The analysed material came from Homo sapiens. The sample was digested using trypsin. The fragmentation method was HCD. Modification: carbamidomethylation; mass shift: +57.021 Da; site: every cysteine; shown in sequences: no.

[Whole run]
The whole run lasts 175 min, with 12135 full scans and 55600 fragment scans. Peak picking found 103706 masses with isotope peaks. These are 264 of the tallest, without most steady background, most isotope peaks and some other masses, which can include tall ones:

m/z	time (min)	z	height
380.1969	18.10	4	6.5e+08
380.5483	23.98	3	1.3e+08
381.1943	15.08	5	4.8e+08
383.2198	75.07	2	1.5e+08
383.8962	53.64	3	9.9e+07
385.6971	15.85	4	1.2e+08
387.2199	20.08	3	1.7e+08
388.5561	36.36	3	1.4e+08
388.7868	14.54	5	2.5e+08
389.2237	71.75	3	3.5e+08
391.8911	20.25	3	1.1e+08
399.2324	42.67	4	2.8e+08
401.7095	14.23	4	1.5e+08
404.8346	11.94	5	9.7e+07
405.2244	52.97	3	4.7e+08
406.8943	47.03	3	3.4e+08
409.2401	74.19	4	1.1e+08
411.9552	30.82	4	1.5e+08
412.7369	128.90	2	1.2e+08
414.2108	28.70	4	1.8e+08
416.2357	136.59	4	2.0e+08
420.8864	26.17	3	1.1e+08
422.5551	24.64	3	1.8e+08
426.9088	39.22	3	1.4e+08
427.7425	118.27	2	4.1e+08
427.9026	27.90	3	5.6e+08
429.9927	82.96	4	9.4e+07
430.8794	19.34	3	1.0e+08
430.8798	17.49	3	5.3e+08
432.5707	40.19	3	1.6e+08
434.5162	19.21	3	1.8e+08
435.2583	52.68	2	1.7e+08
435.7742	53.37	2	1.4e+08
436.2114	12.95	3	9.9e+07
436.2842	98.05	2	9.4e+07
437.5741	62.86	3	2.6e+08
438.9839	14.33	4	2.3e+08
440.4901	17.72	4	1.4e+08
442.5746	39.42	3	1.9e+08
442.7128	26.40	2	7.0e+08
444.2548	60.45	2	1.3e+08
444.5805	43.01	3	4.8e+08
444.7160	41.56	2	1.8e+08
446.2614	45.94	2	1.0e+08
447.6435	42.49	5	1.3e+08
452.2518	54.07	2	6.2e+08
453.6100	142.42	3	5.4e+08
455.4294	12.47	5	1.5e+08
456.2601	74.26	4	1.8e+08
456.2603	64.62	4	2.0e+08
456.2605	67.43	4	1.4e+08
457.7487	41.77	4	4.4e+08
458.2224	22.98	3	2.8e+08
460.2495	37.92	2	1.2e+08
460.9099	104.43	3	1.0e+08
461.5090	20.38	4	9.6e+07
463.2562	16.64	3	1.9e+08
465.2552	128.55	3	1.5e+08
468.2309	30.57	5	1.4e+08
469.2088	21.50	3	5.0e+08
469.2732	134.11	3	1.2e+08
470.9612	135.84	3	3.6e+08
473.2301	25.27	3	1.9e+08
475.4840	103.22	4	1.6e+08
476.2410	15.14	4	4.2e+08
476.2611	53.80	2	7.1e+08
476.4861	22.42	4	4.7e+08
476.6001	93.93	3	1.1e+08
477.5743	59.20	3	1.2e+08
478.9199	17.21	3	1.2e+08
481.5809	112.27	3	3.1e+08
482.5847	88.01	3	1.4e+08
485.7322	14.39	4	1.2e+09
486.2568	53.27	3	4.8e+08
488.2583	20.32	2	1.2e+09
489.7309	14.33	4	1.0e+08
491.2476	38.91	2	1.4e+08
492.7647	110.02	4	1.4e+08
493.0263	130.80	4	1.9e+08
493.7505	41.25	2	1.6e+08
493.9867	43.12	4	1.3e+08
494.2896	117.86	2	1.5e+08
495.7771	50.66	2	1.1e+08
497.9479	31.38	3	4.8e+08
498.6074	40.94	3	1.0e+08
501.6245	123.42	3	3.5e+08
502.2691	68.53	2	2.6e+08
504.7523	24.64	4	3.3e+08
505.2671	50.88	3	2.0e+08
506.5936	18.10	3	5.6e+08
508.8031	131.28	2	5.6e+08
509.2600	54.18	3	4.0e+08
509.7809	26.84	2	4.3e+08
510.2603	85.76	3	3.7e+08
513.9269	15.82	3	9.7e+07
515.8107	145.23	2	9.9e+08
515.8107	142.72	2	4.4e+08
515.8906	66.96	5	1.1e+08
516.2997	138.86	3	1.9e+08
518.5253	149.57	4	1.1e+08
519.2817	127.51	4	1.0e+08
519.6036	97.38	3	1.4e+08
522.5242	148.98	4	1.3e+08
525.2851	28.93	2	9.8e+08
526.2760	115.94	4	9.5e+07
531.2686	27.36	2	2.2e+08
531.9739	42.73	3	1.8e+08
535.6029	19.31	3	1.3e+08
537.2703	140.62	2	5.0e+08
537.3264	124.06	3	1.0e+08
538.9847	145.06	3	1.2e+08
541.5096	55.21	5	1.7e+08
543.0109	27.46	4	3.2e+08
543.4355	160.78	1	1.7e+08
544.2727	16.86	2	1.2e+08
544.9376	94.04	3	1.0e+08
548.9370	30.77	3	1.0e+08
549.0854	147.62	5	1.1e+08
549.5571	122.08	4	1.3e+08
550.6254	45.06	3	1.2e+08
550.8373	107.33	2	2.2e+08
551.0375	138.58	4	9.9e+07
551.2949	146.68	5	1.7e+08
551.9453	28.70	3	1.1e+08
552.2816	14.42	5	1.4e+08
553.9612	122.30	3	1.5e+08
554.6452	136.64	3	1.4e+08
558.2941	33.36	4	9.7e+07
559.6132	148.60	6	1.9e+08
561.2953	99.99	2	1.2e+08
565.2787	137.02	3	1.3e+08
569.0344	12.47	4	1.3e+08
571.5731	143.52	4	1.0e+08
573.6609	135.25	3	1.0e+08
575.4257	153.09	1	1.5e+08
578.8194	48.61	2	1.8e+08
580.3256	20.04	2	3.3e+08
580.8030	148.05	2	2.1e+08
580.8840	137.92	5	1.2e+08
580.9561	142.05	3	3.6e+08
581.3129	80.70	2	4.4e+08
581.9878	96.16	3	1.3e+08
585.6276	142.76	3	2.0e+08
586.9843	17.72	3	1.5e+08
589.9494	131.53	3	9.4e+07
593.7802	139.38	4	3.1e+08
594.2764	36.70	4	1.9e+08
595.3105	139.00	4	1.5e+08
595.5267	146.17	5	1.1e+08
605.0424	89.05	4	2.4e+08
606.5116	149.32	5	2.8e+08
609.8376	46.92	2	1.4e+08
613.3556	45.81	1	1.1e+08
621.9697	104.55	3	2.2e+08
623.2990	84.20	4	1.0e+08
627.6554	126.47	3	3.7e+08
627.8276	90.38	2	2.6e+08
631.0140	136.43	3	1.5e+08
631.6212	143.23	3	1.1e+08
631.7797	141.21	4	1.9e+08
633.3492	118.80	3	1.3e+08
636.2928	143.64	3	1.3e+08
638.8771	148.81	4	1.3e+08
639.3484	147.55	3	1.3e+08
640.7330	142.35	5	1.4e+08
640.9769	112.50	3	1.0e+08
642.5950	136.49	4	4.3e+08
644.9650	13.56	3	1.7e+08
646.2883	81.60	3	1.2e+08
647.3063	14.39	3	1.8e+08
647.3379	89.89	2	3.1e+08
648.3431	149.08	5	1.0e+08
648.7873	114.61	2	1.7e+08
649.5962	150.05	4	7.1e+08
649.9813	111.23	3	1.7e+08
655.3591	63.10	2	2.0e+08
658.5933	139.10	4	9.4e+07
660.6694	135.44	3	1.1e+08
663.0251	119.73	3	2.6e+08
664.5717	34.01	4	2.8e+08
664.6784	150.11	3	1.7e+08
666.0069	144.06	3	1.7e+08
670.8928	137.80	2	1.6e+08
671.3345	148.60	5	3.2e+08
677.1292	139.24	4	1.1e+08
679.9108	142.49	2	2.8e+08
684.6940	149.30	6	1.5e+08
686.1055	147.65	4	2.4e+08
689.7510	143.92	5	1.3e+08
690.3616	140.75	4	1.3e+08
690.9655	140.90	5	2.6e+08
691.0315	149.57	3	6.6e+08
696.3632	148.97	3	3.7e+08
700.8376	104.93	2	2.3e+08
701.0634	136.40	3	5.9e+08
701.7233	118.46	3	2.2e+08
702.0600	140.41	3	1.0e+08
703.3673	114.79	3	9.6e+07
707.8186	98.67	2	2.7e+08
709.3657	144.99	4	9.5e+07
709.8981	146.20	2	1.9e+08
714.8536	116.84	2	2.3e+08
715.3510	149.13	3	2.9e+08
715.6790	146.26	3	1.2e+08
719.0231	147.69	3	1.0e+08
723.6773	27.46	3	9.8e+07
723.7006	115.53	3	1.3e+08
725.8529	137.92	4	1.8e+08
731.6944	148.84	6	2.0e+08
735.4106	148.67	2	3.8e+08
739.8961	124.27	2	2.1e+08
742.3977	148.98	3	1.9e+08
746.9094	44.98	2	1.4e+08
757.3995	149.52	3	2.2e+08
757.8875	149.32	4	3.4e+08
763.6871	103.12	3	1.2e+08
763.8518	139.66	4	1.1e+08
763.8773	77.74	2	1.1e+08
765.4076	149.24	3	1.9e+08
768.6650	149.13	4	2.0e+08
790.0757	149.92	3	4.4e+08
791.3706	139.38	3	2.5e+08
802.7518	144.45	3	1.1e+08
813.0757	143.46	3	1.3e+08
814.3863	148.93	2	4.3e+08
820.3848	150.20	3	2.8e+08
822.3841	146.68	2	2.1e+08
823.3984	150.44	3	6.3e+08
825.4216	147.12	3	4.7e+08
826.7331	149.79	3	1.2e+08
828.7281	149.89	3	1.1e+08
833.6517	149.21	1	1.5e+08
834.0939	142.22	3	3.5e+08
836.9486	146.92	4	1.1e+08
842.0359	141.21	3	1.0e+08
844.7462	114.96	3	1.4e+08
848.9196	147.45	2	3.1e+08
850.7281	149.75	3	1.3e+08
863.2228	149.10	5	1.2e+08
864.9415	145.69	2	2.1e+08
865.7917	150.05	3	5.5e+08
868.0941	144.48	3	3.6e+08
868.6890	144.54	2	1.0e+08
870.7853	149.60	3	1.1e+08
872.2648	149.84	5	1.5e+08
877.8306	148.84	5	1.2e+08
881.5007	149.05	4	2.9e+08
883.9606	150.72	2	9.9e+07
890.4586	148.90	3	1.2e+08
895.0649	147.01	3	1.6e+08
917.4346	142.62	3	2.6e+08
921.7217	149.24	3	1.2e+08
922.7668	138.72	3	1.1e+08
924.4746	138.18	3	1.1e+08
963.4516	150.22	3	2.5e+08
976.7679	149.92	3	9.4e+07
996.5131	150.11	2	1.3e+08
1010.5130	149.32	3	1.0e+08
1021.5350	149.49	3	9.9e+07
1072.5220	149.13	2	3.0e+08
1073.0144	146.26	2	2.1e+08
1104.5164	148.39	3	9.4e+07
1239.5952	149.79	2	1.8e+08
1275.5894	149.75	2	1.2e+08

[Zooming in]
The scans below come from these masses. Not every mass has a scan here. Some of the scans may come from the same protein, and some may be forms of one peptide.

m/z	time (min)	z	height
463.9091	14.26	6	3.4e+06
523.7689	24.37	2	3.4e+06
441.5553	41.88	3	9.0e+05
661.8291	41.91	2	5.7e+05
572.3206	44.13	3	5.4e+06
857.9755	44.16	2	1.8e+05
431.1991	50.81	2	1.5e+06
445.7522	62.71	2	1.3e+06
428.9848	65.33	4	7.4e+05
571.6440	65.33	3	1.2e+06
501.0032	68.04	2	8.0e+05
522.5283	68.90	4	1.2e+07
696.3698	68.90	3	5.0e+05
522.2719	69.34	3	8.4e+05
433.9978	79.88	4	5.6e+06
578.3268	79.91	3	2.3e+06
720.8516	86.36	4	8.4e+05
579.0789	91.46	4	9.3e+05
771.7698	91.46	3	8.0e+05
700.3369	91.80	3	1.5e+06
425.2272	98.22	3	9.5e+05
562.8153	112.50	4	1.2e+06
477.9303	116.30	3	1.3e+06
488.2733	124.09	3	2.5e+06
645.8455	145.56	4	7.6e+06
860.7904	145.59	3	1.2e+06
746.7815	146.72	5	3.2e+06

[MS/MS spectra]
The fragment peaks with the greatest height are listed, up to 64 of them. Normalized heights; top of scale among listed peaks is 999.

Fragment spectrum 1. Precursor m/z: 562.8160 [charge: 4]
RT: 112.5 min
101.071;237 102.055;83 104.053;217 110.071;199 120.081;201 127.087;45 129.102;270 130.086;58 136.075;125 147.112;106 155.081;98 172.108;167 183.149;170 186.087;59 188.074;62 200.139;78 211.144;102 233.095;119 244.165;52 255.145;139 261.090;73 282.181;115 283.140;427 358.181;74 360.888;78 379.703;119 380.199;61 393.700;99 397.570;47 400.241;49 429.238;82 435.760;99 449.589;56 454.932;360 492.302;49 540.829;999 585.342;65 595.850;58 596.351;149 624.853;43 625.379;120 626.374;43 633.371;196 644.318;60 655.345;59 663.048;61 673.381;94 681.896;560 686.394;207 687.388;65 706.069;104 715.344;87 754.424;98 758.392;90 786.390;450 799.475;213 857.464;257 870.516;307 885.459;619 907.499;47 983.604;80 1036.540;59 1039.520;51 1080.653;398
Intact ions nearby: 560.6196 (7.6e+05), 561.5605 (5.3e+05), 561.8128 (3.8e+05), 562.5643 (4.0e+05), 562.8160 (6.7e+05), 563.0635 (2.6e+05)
Match: MENLRAAVPGQPLALTARGGPK with an M+1 precursor (99%)
Source protein: DNA polymerase subunit gamma-1 (POLG, P54098)
Ion assignments: y1 at 147.112, y2 at 244.165, y5+++ at 172.108, y6 at 585.342, y7 at 686.394, y8 at 799.475, y8++ at 400.241, y9 at 870.516, y9++ at 435.760, y10 at 983.604, y10++ at 492.302, y11 at 1080.653, y11++ at 540.829, y11+++ at 360.888, y13++ at 633.371, y14++ at 681.896, y14+++ at 454.932, y20+++ at 663.048, y21+++ at 706.069, b2 at 261.090, b5 at 644.318, b6++ at 358.181, b7 at 786.390, b7++ at 393.700, b8 at 885.459, y1-H2O at 129.102, y1-NH3 at 130.086, y12-H2O++ at 595.850, y12-NH3++ at 596.351, y13-NH3++ at 624.853, y14-NH3++ at 673.381, a2 at 233.095, a7 at 758.392, a8 at 857.464, PG-CO internal at 127.087, PG internal at 155.081, PL-CO internal at 183.149, GQ internal at 186.087, PL internal at 211.144, PLA internal at 282.181, PGQ internal at 283.140, imm Q at 101.071, imm E at 102.055, imm M at 104.053

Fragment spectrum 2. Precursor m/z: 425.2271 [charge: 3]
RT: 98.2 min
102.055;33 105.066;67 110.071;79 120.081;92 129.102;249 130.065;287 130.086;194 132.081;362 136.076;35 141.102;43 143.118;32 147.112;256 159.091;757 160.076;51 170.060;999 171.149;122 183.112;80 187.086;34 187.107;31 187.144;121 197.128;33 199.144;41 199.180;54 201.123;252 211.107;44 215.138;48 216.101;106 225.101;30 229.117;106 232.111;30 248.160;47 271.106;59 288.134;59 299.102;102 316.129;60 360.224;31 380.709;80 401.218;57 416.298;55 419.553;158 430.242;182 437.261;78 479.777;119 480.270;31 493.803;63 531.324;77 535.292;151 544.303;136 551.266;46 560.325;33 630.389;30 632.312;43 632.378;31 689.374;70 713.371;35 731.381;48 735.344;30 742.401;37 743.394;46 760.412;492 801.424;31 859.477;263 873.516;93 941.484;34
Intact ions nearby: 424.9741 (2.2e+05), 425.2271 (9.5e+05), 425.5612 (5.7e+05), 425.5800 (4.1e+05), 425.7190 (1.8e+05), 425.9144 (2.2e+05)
Match: WEVVAERAWK (99%)
Source protein: DNA polymerase subunit gamma-1 (POLG, P54098)
Ion assignments: y1 at 147.112, y4 at 560.325, y5 at 689.374, y6 at 760.412, y6++ at 380.709, y7 at 859.477, y7++ at 430.242, y8++ at 479.777, y9++ at 544.303, b2 at 316.129, b8 at 941.484, y1-H2O at 129.102, y1-NH3 at 130.086, y6-H2O at 742.401, y9-H2O++ at 535.292, a2 at 288.134, parent-NH3+++ at 419.553, VV-CO internal at 171.149, VV internal at 199.144, EV-CO internal at 201.123, EV-H2O internal at 211.107, EV internal at 229.117, imm E at 102.055, imm W at 159.091

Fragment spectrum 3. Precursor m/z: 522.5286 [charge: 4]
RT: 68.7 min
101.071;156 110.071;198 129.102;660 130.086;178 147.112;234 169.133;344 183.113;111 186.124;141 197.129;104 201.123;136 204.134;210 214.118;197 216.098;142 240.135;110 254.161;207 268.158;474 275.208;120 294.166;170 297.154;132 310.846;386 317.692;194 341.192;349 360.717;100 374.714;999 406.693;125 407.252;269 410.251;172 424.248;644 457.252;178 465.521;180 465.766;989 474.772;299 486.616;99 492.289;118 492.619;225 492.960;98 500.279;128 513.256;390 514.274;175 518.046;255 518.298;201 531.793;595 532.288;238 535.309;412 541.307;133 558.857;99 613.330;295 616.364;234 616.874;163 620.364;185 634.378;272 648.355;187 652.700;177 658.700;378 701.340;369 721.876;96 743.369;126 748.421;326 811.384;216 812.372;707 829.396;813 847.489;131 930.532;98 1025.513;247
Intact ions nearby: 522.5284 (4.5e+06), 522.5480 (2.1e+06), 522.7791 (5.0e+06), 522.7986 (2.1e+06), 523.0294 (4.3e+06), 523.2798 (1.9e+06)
Match: RHLQVNVTNPVQCSLHGK (99%)
Source protein: Unconventional myosin-Id (MYO1D, O94832)
Ion assignments: y1 at 147.112, y2 at 204.134, y3 at 341.192, y5 at 541.307, y6 at 701.340, y7 at 829.396, y9 at 1025.513, b2 at 294.166, b3 at 407.252, b4 at 535.309, b4++ at 268.158, b5 at 634.378, b5++ at 317.692, b6 at 748.421, b6++ at 374.714, b7 at 847.489, b7++ at 424.248, b8++ at 474.772, b9++ at 531.793, y1-H2O at 129.102, y1-NH3 at 130.086, y2-H2O at 186.124, y7-H2O at 811.384, y7-NH3 at 812.372, y7-NH3++ at 406.693, b5-H2O at 616.364, b8-H2O at 930.532, b8-H2O++ at 465.766, PV-CO internal at 169.133, VT-H2O internal at 183.113, PV internal at 197.129, VT internal at 201.123, VN internal at 214.118, TN internal at 216.098, imm Q at 101.071, imm H at 110.071

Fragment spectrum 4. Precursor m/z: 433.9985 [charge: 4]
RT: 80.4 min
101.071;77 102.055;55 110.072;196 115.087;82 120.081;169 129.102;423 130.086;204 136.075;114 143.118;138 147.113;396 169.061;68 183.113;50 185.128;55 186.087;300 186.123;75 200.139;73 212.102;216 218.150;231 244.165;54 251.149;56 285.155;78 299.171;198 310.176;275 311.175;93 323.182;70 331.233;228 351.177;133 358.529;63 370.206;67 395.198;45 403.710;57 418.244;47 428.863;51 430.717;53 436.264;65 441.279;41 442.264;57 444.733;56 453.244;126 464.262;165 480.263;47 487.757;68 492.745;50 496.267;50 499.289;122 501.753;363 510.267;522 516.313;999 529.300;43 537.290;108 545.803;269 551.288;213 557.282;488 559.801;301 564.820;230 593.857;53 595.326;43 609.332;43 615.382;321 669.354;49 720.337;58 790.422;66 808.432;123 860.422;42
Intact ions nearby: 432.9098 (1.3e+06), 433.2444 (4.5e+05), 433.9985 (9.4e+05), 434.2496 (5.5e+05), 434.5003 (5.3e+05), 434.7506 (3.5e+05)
Match: GGVHLTKDPNVVGQLAK (99%)
Source protein: Succinate--CoA ligase [GDP-forming] subunit beta, mitochondrial (SUCLG2, Q96I99)
Ion assignments: y1 at 147.113, y2 at 218.150, y3 at 331.233, y5 at 516.313, y6 at 615.382, b4 at 351.177, b5 at 464.262, b8 at 808.432, b9++ at 453.244, b10++ at 510.267, b11++ at 559.801, b12++ at 609.332, y1-H2O at 129.102, y1-NH3 at 130.086, y2-H2O at 200.139, y4-H2O at 441.279, y4-NH3 at 442.264, y5-NH3 at 499.289, b8-H2O at 790.422, b9-NH3++ at 444.733, b10-NH3++ at 501.753, b11-NH3++ at 551.288, a3 at 186.123, a4 at 323.182, a5 at 436.264, LA internal at 185.128, GQ internal at 186.087, PN internal at 212.102, HL internal at 251.149, VGQ internal at 285.155, GQL internal at 299.171, NVVG internal at 370.206, imm Q at 101.071, imm H at 110.072

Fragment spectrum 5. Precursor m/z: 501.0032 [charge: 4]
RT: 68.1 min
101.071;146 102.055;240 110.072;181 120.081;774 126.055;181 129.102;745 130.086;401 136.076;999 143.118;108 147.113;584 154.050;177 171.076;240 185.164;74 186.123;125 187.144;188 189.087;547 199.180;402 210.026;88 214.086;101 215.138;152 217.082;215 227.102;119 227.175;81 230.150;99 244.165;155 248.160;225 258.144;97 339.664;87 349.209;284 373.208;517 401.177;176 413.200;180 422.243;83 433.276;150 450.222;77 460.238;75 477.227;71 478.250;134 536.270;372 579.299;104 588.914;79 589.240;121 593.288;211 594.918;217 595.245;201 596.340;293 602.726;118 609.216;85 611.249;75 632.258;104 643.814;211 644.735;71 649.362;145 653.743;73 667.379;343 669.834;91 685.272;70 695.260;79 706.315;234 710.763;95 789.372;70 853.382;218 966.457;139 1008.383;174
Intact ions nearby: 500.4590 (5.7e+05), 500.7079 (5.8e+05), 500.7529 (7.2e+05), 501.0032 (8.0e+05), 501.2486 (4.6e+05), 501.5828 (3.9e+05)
Match: LIERCGFQDDVAYGKTK with an M+1 precursor (90%)
Source protein: Unconventional myosin-Id (MYO1D, O94832)
Ion assignments: y1 at 147.113, y2 at 248.160, y4 at 433.276, y5 at 596.340, y6 at 667.379, b2 at 227.175, y1-H2O at 129.102, y1-NH3 at 130.086, y2-H2O at 230.150, y6-H2O at 649.362, a2 at 199.180, imm Q at 101.071, imm E at 102.055, imm F at 120.081, imm Y at 136.076

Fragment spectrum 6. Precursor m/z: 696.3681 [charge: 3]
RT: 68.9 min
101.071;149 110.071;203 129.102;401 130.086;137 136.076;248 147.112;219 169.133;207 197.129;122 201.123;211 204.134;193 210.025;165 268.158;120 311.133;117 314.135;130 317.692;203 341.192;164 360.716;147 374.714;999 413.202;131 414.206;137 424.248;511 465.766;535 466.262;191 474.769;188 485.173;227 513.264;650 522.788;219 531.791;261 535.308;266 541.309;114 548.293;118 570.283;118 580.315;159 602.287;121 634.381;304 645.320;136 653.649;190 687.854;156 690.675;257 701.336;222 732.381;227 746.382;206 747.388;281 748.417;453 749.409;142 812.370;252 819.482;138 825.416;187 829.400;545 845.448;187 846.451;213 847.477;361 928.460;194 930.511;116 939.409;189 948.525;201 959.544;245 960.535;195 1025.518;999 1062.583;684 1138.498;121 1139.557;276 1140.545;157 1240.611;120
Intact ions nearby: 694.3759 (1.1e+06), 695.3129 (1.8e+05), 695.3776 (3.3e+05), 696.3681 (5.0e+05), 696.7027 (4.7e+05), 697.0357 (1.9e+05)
Same neutral mass as scan 3, at another charge and at about the same time. The peaks in common include scan 3's b9++, y1, y2, y3, y5, y6, y7 and y9.
Match: RHLQVNVTNPVQCSLHGK (99%)
Source protein: Unconventional myosin-Id (MYO1D, O94832)
Ion assignments: y1 at 147.112, y2 at 204.134, y3 at 341.192, y5 at 541.309, y6 at 701.336, y7 at 829.400, y8 at 928.460, y9 at 1025.518, y9++ at 513.264, y10 at 1139.557, y10++ at 570.283, y11 at 1240.611, b4 at 535.308, b4++ at 268.158, b5 at 634.381, b5++ at 317.692, b6 at 748.417, b6++ at 374.714, b7 at 847.477, b7++ at 424.248, b8 at 948.525, b8++ at 474.769, b9 at 1062.583, b9++ at 531.791, b10++ at 580.315, y1-H2O at 129.102, y1-NH3 at 130.086, y7-NH3 at 812.370, b8-H2O at 930.511, b8-H2O++ at 465.766, b8-NH3++ at 466.262, b9-H2O++ at 522.788, PV-CO internal at 169.133, PV internal at 197.129, VT internal at 201.123, imm Q at 101.071, imm H at 110.071

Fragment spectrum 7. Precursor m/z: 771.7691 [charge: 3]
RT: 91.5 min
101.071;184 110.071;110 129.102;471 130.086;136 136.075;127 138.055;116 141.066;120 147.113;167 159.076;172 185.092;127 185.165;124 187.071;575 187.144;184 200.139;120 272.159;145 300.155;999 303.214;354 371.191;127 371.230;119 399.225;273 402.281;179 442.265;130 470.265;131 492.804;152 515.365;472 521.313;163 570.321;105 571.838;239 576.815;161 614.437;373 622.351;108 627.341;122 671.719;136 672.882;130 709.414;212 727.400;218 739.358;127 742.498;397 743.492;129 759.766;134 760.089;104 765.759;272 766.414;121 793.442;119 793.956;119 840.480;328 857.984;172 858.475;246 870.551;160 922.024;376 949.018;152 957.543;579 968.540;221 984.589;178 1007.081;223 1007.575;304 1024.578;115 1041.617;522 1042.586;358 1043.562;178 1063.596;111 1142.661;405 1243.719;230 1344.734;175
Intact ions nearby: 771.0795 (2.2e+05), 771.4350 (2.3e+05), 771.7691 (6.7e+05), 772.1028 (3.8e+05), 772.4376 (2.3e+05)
Match: GELVAKEIQTTTGNQQVLVRK with an M+1 precursor (99%)
Source protein: Retinol dehydrogenase 11 (RDH11, Q8TC12)
Ion assignments: y1 at 147.113, y2 at 303.214, y3 at 402.281, y4 at 515.365, y5 at 614.437, y6 at 742.498, y7 at 870.551, y8 at 984.589, y8++ at 492.804, y9 at 1041.617, y9++ at 521.313, y10 at 1142.661, y10++ at 571.838, y11 at 1243.719, y11++ at 622.351, y12 at 1344.734, y12++ at 672.882, y14++ at 793.442, y15++ at 857.984, y16++ at 922.024, y17++ at 957.543, y18++ at 1007.081, y18+++ at 671.719, y19+++ at 709.414, b2 at 187.071, b3 at 300.155, b4 at 399.225, b5 at 470.265, b7 at 727.400, b8 at 840.480, b9 at 968.540, y1-H2O at 129.102, y1-NH3 at 130.086, y9-NH3 at 1024.578, y17-NH3++ at 949.018, b11-H2O++ at 576.815, b12-H2O++ at 627.341, a2 at 159.076, a3 at 272.159, a4 at 371.230, a5 at 442.265, parent-NH3+++ at 765.759, AK internal at 200.139, EIQ internal at 371.191, imm Q at 101.071, y18++ iso1 at 1007.575

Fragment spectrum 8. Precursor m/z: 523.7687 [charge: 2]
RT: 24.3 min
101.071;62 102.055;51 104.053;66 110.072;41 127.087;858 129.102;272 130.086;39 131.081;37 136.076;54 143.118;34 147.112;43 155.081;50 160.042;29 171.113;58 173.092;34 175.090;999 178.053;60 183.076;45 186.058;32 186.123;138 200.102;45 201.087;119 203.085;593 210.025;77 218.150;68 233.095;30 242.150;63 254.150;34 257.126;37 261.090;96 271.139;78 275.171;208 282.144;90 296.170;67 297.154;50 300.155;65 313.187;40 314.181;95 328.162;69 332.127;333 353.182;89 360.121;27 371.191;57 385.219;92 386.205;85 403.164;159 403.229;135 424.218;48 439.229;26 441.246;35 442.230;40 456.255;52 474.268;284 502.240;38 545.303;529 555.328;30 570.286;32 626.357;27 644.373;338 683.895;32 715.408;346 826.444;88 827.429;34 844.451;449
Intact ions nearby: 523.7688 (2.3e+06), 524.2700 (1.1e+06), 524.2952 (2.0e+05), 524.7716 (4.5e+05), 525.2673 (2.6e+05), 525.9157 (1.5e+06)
Match: MASP[+15.9949]VAAQAGK (99%)
Source protein: Succinate--CoA ligase [GDP-forming] subunit beta, mitochondrial (SUCLG2, Q96I99)
Ion assignments: y1 at 147.112, y3 at 275.171, y4 at 403.229, y5 at 474.268, y6 at 545.303, y7 at 644.373, y9 at 844.451, b2 at 203.085, b4 at 403.164, y1-H2O at 129.102, y1-NH3 at 130.086, y2-H2O at 186.123, y4-H2O at 385.219, y4-NH3 at 386.205, y9-H2O at 826.444, y9-NH3 at 827.429, a2 at 175.090, VA-CO internal at 143.118, VA internal at 171.113, SP[+15.9949]-CO internal at 173.092, SP[+15.9949]-H2O internal at 183.076, AQ internal at 200.102, SP[+15.9949] internal at 201.087, VAA internal at 242.150, QAG internal at 257.126, AAQ internal at 271.139, SP[+15.9949]V-H2O internal at 282.144, SP[+15.9949]V internal at 300.155, AQAG internal at 328.162, ASP[+15.9949]V internal at 371.191, imm Q at 101.071, imm M at 104.053

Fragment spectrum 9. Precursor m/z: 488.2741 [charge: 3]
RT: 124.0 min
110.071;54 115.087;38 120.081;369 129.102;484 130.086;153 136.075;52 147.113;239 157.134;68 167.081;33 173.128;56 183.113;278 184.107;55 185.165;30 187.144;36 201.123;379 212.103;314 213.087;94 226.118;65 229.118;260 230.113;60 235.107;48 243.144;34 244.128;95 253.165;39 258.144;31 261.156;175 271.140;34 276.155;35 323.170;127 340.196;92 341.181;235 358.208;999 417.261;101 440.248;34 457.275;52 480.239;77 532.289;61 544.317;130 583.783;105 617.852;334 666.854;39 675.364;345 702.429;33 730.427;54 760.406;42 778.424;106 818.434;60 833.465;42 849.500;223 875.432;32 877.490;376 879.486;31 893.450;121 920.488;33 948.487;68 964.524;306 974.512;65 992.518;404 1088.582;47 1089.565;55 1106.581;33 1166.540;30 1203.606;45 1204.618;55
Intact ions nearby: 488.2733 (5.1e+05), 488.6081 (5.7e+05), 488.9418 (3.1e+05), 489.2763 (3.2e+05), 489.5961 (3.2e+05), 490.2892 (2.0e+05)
Match: LDFLRPYTVPNK (99%)
Source protein: Proteasome subunit beta type-7 (PSMB7, Q99436)
Ion assignments: y1 at 147.113, y2 at 261.156, y3 at 358.208, y4 at 457.275, y7 at 818.434, y9++ at 544.317, y10++ at 617.852, y11++ at 675.364, b2 at 229.118, y1-H2O at 129.102, y1-NH3 at 130.086, y2-H2O at 243.144, y2-NH3 at 244.128, y3-H2O at 340.196, y3-NH3 at 341.181, y4-NH3 at 440.248, y11-NH3++ at 666.854, b9-NH3 at 1088.582, a2 at 201.123, PN-CO internal at 184.107, PN internal at 212.103, FLR internal at 417.261, DFLR internal at 532.289, imm F at 120.081, imm Y at 136.075

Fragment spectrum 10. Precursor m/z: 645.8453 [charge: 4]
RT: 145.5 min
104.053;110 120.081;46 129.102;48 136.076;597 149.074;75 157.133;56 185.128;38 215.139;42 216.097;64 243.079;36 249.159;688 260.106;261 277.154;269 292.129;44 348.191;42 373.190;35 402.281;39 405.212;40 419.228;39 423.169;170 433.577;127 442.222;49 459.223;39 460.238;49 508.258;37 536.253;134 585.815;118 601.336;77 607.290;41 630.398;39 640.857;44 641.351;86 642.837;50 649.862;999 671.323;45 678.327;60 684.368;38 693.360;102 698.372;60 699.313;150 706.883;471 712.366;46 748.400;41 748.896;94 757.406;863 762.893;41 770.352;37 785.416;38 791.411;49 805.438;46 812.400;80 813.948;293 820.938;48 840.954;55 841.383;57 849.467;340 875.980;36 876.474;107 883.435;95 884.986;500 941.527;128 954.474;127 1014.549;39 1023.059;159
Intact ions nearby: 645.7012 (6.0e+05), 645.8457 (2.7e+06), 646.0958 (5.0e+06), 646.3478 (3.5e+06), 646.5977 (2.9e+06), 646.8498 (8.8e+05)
Match: YIMQYIAAITNPSQRAEVERVK (99%)
Source protein: Unconventional myosin-Id (MYO1D, O94832)
Ion assignments: y3 at 402.281, y5 at 630.398, y10++ at 601.336, y11++ at 649.862, y11+++ at 433.577, y12++ at 706.883, y13++ at 757.406, y14++ at 813.948, y15++ at 849.467, y16++ at 884.986, y17++ at 941.527, y18++ at 1023.059, b2 at 277.154, b4 at 536.253, b5 at 699.313, b6 at 812.400, b7 at 883.435, b8 at 954.474, y1-H2O at 129.102, y11-H2O++ at 640.857, y12-NH3++ at 698.372, y13-H2O++ at 748.400, y13-NH3++ at 748.896, y14-NH3++ at 805.438, y15-NH3++ at 840.954, y16-H2O++ at 875.980, y16-NH3++ at 876.474, y18-NH3++ at 1014.549, a2 at 249.159, a4 at 508.258, a5 at 671.323, IA-CO internal at 157.133, IA internal at 185.128, IT internal at 215.139, TN internal at 216.097, MQ internal at 260.106, QY internal at 292.129, YIA internal at 348.191, IMQ internal at 373.190, QYI internal at 405.212, YIAA internal at 419.228, MQY internal at 423.169, imm M at 104.053, imm Y at 136.076

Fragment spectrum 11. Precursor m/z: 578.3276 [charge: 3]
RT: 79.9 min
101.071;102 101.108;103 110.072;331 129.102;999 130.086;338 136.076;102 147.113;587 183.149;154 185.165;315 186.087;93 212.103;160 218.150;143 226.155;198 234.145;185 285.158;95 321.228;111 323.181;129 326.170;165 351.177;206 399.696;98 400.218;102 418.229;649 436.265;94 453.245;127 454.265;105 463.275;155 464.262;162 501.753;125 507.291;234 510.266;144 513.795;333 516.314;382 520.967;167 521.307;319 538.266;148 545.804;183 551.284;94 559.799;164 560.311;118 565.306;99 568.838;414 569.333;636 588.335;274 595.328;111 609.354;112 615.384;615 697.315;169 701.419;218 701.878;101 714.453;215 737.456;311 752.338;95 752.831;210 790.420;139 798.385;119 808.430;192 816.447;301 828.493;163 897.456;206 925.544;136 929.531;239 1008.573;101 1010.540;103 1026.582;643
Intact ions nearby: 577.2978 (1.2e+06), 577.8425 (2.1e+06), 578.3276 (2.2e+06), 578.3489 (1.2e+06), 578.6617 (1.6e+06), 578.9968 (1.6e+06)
The same neutral mass as scan 4, at another charge. Shared peaks include scan 4's b8, b9++, b10++, b11++, y1, y2, y5 and y6.
Match: GGVHLTKDPNVVGQLAK (99%)
Source protein: Succinate--CoA ligase [GDP-forming] subunit beta, mitochondrial (SUCLG2, Q96I99)
Ion assignments: y1 at 147.113, y2 at 218.150, y5 at 516.314, y6 at 615.384, y7 at 714.453, y8 at 828.493, y9 at 925.544, y9++ at 463.275, y14+++ at 507.291, b4 at 351.177, b5 at 464.262, b6 at 565.306, b8 at 808.430, b9++ at 453.245, b10++ at 510.266, b11++ at 559.799, b14++ at 701.878, y1-H2O at 129.102, y1-NH3 at 130.086, b8-H2O at 790.420, b10-NH3++ at 501.753, b11-NH3++ at 551.284, a4 at 323.181, a5 at 436.265, VGQ internal at 285.158, imm Q at 101.071, imm K at 101.108, imm H at 110.072
Likely also present: KPLDIGLPSSK, 2+, precursor 577.84. Ions: b2 at 226.155, y2 at 234.145, y4 at 418.229, b4 at 454.265, y6 at 588.335, y7 at 701.419, b7 at 737.456, y8 at 816.447, y9 at 929.531, b10 at 1008.573, y10 at 1026.582

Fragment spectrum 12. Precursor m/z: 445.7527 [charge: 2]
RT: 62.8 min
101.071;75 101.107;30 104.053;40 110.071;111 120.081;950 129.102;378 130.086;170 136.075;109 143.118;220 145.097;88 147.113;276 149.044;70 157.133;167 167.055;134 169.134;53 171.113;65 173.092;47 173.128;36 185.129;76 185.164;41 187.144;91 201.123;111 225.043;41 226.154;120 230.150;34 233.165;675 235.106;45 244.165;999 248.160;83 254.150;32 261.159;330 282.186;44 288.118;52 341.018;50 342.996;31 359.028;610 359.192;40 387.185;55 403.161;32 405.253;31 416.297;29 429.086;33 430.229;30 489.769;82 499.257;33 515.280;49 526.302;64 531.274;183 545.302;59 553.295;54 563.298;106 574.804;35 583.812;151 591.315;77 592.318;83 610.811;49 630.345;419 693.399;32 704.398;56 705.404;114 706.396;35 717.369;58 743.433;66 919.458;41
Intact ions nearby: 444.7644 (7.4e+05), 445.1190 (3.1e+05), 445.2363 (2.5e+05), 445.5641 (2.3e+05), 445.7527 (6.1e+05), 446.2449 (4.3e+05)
Match: FLVTADPK (99%)
Source protein: Protein prune homolog 2 (PRUNE2, Q8WUY3)
Ion assignments: y1 at 147.113, y2 at 244.165, y3 at 359.192, y4 at 430.229, y5 at 531.274, y6 at 630.345, y7 at 743.433, b2 at 261.159, y1-H2O at 129.102, y1-NH3 at 130.086, y2-H2O at 226.154, a2 at 233.165, TA-CO internal at 145.097, TA internal at 173.092, VT-CO internal at 173.128, VT internal at 201.123, TAD internal at 288.118, VTAD internal at 387.185, imm K at 101.107, imm F at 120.081

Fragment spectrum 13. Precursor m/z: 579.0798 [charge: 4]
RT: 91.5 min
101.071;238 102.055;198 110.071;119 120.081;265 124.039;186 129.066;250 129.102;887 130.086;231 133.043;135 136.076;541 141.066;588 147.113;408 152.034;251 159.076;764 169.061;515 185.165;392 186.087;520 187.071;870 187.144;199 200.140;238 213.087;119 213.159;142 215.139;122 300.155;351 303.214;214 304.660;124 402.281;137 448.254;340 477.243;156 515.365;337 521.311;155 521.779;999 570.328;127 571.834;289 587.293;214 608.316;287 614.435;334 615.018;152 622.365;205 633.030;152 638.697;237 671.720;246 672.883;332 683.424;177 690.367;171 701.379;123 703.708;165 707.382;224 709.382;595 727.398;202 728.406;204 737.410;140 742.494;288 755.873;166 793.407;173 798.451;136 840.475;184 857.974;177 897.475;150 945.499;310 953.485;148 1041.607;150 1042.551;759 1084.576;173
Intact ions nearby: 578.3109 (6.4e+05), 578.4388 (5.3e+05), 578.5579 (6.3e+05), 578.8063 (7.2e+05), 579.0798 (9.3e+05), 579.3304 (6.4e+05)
Match: GELVAKEIQTTTGNQQVLVRK with an M+1 precursor (99%)
Source protein: Retinol dehydrogenase 11 (RDH11, Q8TC12)
Ion assignments: y1 at 147.113, y2 at 303.214, y3 at 402.281, y4 at 515.365, y5 at 614.435, y6 at 742.494, y9 at 1041.607, y9++ at 521.311, y10++ at 571.834, y11++ at 622.365, y12++ at 672.883, y15++ at 857.974, y16+++ at 615.018, y17+++ at 638.697, y18+++ at 671.720, b2 at 187.071, b3 at 300.155, b7 at 727.398, b8 at 840.475, y1-H2O at 129.102, y1-NH3 at 130.086, b2-H2O at 169.061, b7-H2O at 709.382, a2 at 159.076, LV-CO internal at 185.165, AK internal at 200.140, LV internal at 213.159, imm Q at 101.071, imm E at 102.055, b7 iso1 at 728.406

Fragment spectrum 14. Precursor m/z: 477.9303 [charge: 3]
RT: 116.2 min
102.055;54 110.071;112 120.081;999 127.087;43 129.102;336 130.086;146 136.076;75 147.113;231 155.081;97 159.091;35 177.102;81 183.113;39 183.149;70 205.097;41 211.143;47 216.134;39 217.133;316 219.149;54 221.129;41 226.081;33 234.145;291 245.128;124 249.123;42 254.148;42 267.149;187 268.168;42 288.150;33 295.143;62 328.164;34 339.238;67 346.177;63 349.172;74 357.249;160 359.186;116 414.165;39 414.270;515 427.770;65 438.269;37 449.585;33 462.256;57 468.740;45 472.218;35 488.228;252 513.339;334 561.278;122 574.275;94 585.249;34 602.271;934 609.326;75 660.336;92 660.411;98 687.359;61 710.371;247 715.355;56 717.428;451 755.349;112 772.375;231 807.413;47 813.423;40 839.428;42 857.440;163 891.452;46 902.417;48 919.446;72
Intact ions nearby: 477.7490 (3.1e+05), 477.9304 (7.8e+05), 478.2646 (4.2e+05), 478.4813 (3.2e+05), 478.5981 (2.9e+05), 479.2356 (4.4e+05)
Match: RMAENLGFVGPLK (99%)
Source protein: Succinate--CoA ligase [GDP-forming] subunit beta, mitochondrial (SUCLG2, Q96I99)
Ion assignments: y1 at 147.113, y3 at 357.249, y4 at 414.270, y5 at 513.339, y6 at 660.411, y7 at 717.428, b2 at 288.150, b3 at 359.186, b4 at 488.228, b5 at 602.271, b6 at 715.355, b7 at 772.375, b8 at 919.446, y1-H2O at 129.102, y1-NH3 at 130.086, y3-H2O at 339.238, b5-NH3 at 585.249, b6-H2O++ at 349.172, b7-NH3 at 755.349, b8-NH3 at 902.417, a5 at 574.275, a6 at 687.359, a8 at 891.452, GP-CO internal at 127.087, GP internal at 155.081, GF-CO internal at 177.102, PL-CO internal at 183.149, GF internal at 205.097, PL internal at 211.143, VGP internal at 254.148, imm E at 102.055, imm F at 120.081

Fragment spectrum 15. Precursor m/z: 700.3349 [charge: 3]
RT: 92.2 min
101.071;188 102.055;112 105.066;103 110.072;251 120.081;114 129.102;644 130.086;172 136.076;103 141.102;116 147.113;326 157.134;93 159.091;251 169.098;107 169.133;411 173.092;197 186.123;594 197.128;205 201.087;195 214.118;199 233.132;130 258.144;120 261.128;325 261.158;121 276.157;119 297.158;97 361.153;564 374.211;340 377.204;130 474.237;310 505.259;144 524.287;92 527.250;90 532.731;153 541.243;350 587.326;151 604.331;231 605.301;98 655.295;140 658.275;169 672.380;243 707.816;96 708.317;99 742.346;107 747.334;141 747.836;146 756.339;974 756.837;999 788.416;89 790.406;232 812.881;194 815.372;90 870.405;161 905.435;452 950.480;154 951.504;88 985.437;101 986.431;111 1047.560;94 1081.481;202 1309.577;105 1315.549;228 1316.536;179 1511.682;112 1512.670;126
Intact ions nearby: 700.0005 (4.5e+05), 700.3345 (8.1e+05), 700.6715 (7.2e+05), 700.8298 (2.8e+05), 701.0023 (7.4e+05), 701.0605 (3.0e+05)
Match: KELVHDDEDIDWVQTEK (99%)
Source protein: Protein kinase C zeta type (PRKCZ, Q05513)
Ion assignments: y1 at 147.113, y2 at 276.157, y3 at 377.204, y4 at 505.259, y5 at 604.331, y6 at 790.406, y7 at 905.435, b2 at 258.144, b9 at 1081.481, b9++ at 541.243, b11 at 1309.577, b11++ at 655.295, y1-H2O at 129.102, y1-NH3 at 130.086, b9-NH3++ at 532.731, imm Q at 101.071, imm E at 102.055, imm H at 110.072, imm W at 159.091
Likely also present: NVM[+15.9949]LLPVGSADDGAHSQNEK, 3+, precursor 700.00. Ions: b2 at 214.118, b3 at 361.153, b4 at 474.237, y6 at 742.346, y8 at 870.405, y9 at 985.437, y13 at 1315.549

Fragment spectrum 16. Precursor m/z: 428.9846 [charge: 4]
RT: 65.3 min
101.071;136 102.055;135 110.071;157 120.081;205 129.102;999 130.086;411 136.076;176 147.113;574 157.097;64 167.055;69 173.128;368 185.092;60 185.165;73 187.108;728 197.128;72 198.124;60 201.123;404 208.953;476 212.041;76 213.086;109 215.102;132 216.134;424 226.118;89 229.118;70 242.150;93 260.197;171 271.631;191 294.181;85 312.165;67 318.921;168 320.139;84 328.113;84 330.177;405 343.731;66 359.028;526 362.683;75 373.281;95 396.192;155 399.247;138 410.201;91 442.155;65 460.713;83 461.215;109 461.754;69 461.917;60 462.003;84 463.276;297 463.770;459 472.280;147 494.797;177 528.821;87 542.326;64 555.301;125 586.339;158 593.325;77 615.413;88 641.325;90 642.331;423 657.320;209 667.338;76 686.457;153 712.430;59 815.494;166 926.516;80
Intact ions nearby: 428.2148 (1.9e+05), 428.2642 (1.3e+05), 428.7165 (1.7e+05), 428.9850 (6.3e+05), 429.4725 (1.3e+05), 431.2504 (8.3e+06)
Match: SKNPDDLQEANKLIK (99%)
Source protein: ADP-ribosylation factor-binding protein GGA3 (GGA3, Q9NZ52)
Ion assignments: y1 at 147.113, y2 at 260.197, y3 at 373.281, y5 at 615.413, y6 at 686.457, y6++ at 343.731, y7 at 815.494, y8++ at 472.280, y9++ at 528.821, y10++ at 586.339, y12+++ at 461.917, b2 at 216.134, b3 at 330.177, b5++ at 271.631, y1-H2O at 129.102, y1-NH3 at 130.086, y7-H2O++ at 399.247, y8-NH3 at 926.516, y8-H2O++ at 463.276, y8-NH3++ at 463.770, b2-H2O at 198.124, b3-H2O at 312.165, b4-NH3 at 410.201, b6-H2O++ at 320.139, PDD internal at 328.113, NPDD internal at 442.155, imm Q at 101.071, imm E at 102.055

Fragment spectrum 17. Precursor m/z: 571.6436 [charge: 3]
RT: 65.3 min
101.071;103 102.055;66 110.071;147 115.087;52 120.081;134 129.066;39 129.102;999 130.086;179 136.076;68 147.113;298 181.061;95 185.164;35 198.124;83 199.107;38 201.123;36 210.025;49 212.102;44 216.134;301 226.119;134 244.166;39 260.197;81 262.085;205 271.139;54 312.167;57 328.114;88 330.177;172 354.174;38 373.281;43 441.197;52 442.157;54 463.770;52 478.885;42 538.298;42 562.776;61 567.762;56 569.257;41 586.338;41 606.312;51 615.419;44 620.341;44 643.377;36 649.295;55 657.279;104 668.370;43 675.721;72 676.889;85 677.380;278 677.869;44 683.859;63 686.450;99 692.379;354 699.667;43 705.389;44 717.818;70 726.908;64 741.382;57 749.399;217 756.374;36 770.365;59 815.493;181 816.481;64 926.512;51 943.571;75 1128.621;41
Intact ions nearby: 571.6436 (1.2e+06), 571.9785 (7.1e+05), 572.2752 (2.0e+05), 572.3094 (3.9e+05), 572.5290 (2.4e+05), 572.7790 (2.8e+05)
Same neutral mass as scan 16, in a different charge state and at about the same time. The peaks in common include scan 16's b3, y1, y2, y3, y5, y6, y7 and y10++.
Match: SKNPDDLQEANKLIK (99%)
Source protein: ADP-ribosylation factor-binding protein GGA3 (GGA3, Q9NZ52)
Ion assignments: y1 at 147.113, y2 at 260.197, y3 at 373.281, y5 at 615.419, y6 at 686.450, y7 at 815.493, y10++ at 586.338, y12++ at 692.379, y13++ at 749.399, b2 at 216.134, b3 at 330.177, b6 at 657.279, b7 at 770.365, y1-H2O at 129.102, y1-NH3 at 130.086, y8-NH3++ at 463.770, y12-NH3++ at 683.859, b2-H2O at 198.124, b2-NH3 at 199.107, b3-H2O at 312.167, NP internal at 212.102, PDD internal at 328.114, PDDL internal at 441.197, NPDD internal at 442.157, PDDLQ internal at 569.257, imm Q at 101.071, imm E at 102.055

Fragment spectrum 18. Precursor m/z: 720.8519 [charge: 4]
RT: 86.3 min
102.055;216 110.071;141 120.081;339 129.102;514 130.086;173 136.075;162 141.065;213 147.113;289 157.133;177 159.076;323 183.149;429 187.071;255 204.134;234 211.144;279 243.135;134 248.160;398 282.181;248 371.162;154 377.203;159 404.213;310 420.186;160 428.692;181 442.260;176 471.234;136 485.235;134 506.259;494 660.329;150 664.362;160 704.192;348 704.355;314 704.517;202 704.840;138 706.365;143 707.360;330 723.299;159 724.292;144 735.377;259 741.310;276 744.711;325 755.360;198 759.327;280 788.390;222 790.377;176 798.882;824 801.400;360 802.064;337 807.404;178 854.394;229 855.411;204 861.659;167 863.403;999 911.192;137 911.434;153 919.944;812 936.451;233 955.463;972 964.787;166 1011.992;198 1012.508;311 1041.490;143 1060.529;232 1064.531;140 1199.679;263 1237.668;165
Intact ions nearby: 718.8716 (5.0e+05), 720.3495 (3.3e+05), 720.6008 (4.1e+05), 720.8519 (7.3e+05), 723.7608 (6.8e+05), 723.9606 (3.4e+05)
Match: ENKGNDTPLALESTNTEKETSLEETK with an M+2 precursor (99%)
Source protein: E3 ubiquitin-protein ligase HUWE1 (HUWE1, Q7Z6Z7)
Ion assignments: y1 at 147.113, y2 at 248.160, y3 at 377.203, y6 at 706.365, y7 at 807.404, y7++ at 404.213, y8 at 936.451, y9 at 1064.531, y12++ at 704.840, y13++ at 755.360, y14++ at 798.882, y15++ at 863.403, y16++ at 919.944, y17++ at 955.463, y18++ at 1011.992, y19++ at 1060.529, y19+++ at 707.360, b7 at 759.327, b8++ at 428.692, b9++ at 485.235, b25+++ at 911.434, y1-H2O at 129.102, y1-NH3 at 130.086, y7-NH3 at 790.377, y15-H2O++ at 854.394, b7-H2O at 741.310, b7-H2O++ at 371.162, b8-NH3++ at 420.186, a1 at 102.055, PL-CO internal at 183.149, PL internal at 211.144, LE internal at 243.135, PLA internal at 282.181

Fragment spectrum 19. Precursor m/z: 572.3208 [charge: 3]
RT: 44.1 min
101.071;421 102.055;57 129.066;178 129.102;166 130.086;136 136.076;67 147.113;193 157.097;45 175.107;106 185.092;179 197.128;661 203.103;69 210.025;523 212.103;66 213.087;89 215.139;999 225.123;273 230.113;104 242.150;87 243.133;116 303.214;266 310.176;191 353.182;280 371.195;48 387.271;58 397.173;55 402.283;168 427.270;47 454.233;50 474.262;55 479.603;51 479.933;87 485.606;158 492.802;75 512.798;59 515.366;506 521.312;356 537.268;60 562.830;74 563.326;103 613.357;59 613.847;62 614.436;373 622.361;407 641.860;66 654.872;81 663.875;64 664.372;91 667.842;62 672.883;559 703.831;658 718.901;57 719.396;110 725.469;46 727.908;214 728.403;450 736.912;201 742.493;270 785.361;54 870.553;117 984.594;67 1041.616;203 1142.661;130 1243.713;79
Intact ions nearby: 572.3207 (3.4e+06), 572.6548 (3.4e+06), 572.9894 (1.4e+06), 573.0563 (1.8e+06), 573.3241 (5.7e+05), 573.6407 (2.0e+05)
Match: EIQTTTGNQQVLVRK (99%)
Source protein: Retinol dehydrogenase 11 (RDH11, Q8TC12)
Ion assignments: y1 at 147.113, y2 at 303.214, y3 at 402.283, y4 at 515.366, y5 at 614.436, y6 at 742.493, y7 at 870.553, y8 at 984.594, y8++ at 492.802, y9 at 1041.616, y9++ at 521.312, y10 at 1142.661, y11 at 1243.713, y11++ at 622.361, y12++ at 672.883, y13++ at 736.912, b2 at 243.133, b3 at 371.195, y1-H2O at 129.102, y1-NH3 at 130.086, y6-NH3 at 725.469, y7-NH3++ at 427.270, y9-NH3++ at 512.798, y10-H2O++ at 562.830, y10-NH3++ at 563.326, y11-H2O++ at 613.357, y11-NH3++ at 613.847, y12-H2O++ at 663.875, y12-NH3++ at 664.372, y13-H2O++ at 727.908, y13-NH3++ at 728.403, b2-H2O at 225.123, b3-H2O at 353.182, b4-H2O at 454.233, a1 at 102.055, a2 at 215.139, TT-CO internal at 175.107, TT-H2O internal at 185.092, TT internal at 203.103, QT-H2O internal at 212.103, QT internal at 230.113, IQ internal at 242.150, imm Q at 101.071

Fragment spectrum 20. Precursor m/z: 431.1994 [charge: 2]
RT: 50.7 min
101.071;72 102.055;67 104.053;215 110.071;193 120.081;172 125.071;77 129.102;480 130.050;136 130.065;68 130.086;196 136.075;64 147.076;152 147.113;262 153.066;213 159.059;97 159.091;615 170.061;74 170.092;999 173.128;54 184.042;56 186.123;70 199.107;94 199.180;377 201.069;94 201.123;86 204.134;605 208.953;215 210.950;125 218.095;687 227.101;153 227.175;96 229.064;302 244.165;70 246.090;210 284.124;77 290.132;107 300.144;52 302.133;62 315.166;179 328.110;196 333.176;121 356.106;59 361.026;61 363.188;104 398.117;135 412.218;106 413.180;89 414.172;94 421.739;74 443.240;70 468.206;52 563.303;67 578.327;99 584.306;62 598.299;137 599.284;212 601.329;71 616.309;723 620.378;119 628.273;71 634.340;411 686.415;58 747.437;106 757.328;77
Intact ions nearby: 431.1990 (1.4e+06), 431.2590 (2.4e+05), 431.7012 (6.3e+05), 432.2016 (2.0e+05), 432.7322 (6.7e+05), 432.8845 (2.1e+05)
Match: NMWPEGK (95%)
Source protein: Unconventional myosin-Id (MYO1D, O94832)
Ion assignments: y1 at 147.113, y2 at 204.134, y3 at 333.176, y5 at 616.309, b2 at 246.090, y1-H2O at 129.102, y1-NH3 at 130.086, y2-H2O at 186.123, y3-H2O at 315.166, y4-H2O at 412.218, y5-H2O at 598.299, y5-NH3 at 599.284, y5-NH3++ at 300.144, b2-NH3 at 229.064, a2 at 218.095, PE-CO internal at 199.107, PE internal at 227.101, PEG internal at 284.124, WPE internal at 413.180, imm E at 102.055, imm M at 104.053, imm W at 159.091

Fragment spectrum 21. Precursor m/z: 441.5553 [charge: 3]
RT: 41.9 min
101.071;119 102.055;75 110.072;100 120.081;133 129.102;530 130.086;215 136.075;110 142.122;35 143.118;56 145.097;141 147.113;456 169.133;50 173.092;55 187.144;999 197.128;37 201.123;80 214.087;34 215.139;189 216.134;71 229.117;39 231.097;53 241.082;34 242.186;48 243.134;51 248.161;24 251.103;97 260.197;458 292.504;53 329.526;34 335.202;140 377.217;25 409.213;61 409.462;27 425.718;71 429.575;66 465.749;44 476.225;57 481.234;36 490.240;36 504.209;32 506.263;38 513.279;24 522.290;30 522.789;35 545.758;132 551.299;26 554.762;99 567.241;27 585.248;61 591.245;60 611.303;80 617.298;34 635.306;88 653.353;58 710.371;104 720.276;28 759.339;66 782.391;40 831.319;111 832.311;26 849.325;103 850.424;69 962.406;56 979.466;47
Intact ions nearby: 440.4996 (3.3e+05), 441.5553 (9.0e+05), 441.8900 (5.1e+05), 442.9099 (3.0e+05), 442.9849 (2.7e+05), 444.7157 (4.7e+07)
Match: TLEESKEMDIK (99%)
Source protein: E3 ubiquitin-protein ligase HUWE1 (HUWE1, Q7Z6Z7)
Ion assignments: y1 at 147.113, y2 at 260.197, y4 at 506.263, y5 at 635.306, y7 at 850.424, y7++ at 425.718, y8 at 979.466, y8++ at 490.240, y9++ at 554.762, y10++ at 611.303, b2 at 215.139, y1-H2O at 129.102, y1-NH3 at 130.086, y2-H2O at 242.186, y5-H2O at 617.298, y8-H2O++ at 481.234, y9-H2O++ at 545.758, b2-H2O at 197.128, a2 at 187.144, DI-CO internal at 201.123, SK internal at 216.134, DI internal at 229.117, LE internal at 243.134, KEMD internal at 504.209, imm E at 102.055

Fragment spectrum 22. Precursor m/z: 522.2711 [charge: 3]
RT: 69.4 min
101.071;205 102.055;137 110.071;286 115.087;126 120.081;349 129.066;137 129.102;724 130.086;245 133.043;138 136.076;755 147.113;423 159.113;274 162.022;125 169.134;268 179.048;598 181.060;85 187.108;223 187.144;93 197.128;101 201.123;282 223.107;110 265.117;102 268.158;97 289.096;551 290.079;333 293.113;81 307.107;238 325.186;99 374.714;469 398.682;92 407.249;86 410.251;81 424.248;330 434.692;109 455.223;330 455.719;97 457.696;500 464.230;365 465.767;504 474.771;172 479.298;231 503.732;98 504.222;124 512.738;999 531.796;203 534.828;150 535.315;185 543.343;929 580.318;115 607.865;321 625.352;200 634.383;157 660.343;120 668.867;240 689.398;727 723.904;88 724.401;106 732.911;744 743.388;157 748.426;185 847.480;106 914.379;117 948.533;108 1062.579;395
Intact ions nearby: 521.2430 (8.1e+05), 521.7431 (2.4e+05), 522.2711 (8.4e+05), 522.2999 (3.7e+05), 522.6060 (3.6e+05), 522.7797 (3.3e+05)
Compared with scan 6, the neutral mass is about 522.29 Da lighter. Recurring here: that scan's b6++, b7, b7++, b8, b8++, b9, b9++ and b10++. Shifted by that mass: that scan's y6 to 179.048 (y1 here), y7 to 307.107 (y2 here).
Match: RHLQVNVTNPVQC (99%)
Source protein: Unconventional myosin-Id (MYO1D, O94832)
Ion assignments: y1 at 179.048, y2 at 307.107, b3 at 407.249, b4 at 535.315, b4++ at 268.158, b5 at 634.383, b6 at 748.426, b6++ at 374.714, b7 at 847.480, b7++ at 424.248, b8 at 948.533, b8++ at 474.771, b9 at 1062.579, b9++ at 531.796, b10++ at 580.318, y2-H2O at 289.096, y2-NH3 at 290.079, b8-H2O++ at 465.767, PVQ internal at 325.186, imm Q at 101.071, imm H at 110.071, imm C(cam) at 133.043

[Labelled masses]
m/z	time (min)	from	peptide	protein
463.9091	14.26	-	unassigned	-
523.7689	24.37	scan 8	MASP[+15.9949]VAAQAGK	SUCLG2
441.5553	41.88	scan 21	TLEESKEMDIK	HUWE1
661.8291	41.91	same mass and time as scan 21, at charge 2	TLEESKEMDIK	HUWE1
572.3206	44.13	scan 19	EIQTTTGNQQVLVRK	RDH11
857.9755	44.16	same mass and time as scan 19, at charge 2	EIQTTTGNQQVLVRK	RDH11
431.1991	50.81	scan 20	NMWPEGK	MYO1D
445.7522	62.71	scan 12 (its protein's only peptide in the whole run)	FLVTADPK	PRUNE2 (rests on one peptide)
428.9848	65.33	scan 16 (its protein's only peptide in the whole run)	SKNPDDLQEANKLIK	GGA3 (rests on one peptide)
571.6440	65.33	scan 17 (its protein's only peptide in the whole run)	SKNPDDLQEANKLIK	GGA3 (rests on one peptide)
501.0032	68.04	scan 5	LIERCGFQDDVAYGKTK with an M+1 precursor	MYO1D
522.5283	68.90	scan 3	RHLQVNVTNPVQCSLHGK	MYO1D
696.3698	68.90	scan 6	RHLQVNVTNPVQCSLHGK	MYO1D
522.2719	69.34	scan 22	RHLQVNVTNPVQC	MYO1D
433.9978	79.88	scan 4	GGVHLTKDPNVVGQLAK	SUCLG2
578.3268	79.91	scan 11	GGVHLTKDPNVVGQLAK	SUCLG2
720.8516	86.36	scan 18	ENKGNDTPLALESTNTEKETSLEETK with an M+2 precursor	HUWE1
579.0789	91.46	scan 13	GELVAKEIQTTTGNQQVLVRK with an M+1 precursor	RDH11
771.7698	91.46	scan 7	GELVAKEIQTTTGNQQVLVRK with an M+1 precursor	RDH11
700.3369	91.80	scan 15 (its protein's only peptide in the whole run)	KELVHDDEDIDWVQTEK	PRKCZ (rests on one peptide)
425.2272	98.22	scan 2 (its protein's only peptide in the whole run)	WEVVAERAWK	POLG (rests on one peptide)
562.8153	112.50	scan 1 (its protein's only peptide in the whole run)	MENLRAAVPGQPLALTARGGPK with an M+1 precursor	POLG (rests on one peptide)
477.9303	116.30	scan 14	RMAENLGFVGPLK	SUCLG2
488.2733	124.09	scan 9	LDFLRPYTVPNK	PSMB7
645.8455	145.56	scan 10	YIMQYIAAITNPSQRAEVERVK	MYO1D
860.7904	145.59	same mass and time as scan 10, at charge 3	YIMQYIAAITNPSQRAEVERVK	MYO1D
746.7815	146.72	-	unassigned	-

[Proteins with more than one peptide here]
- Scans 1 and 2: 2 peptides of DNA polymerase subunit gamma-1 (POLG, P54098). These scans cover residues 705-726 and 1041-1050 of its 1239 residues.
- Scans 3, 5, 6, 10, 20 and 22: 5 peptides of Unconventional myosin-Id (MYO1D, O94832). These scans cover residues 114-135, 545-551, 662-678 and 958-975 of its 1006 residues.
- Scans 4, 8, 11 and 14: 3 peptides of Succinate--CoA ligase [GDP-forming] subunit beta, mitochondrial (SUCLG2, Q96I99). These scans cover residues 1-11, 102-118 and 206-218 of its 432 residues.
- Scans 7, 13 and 19: 2 peptides of Retinol dehydrogenase 11 (RDH11, Q8TC12). These scans cover residues 78-98 of its 318 residues.
- Scans 18 and 21: 2 peptides of E3 ubiquitin-protein ligase HUWE1 (HUWE1, Q7Z6Z7). These scans cover residues 1703-1713 and 1716-1741 of its 4374 residues.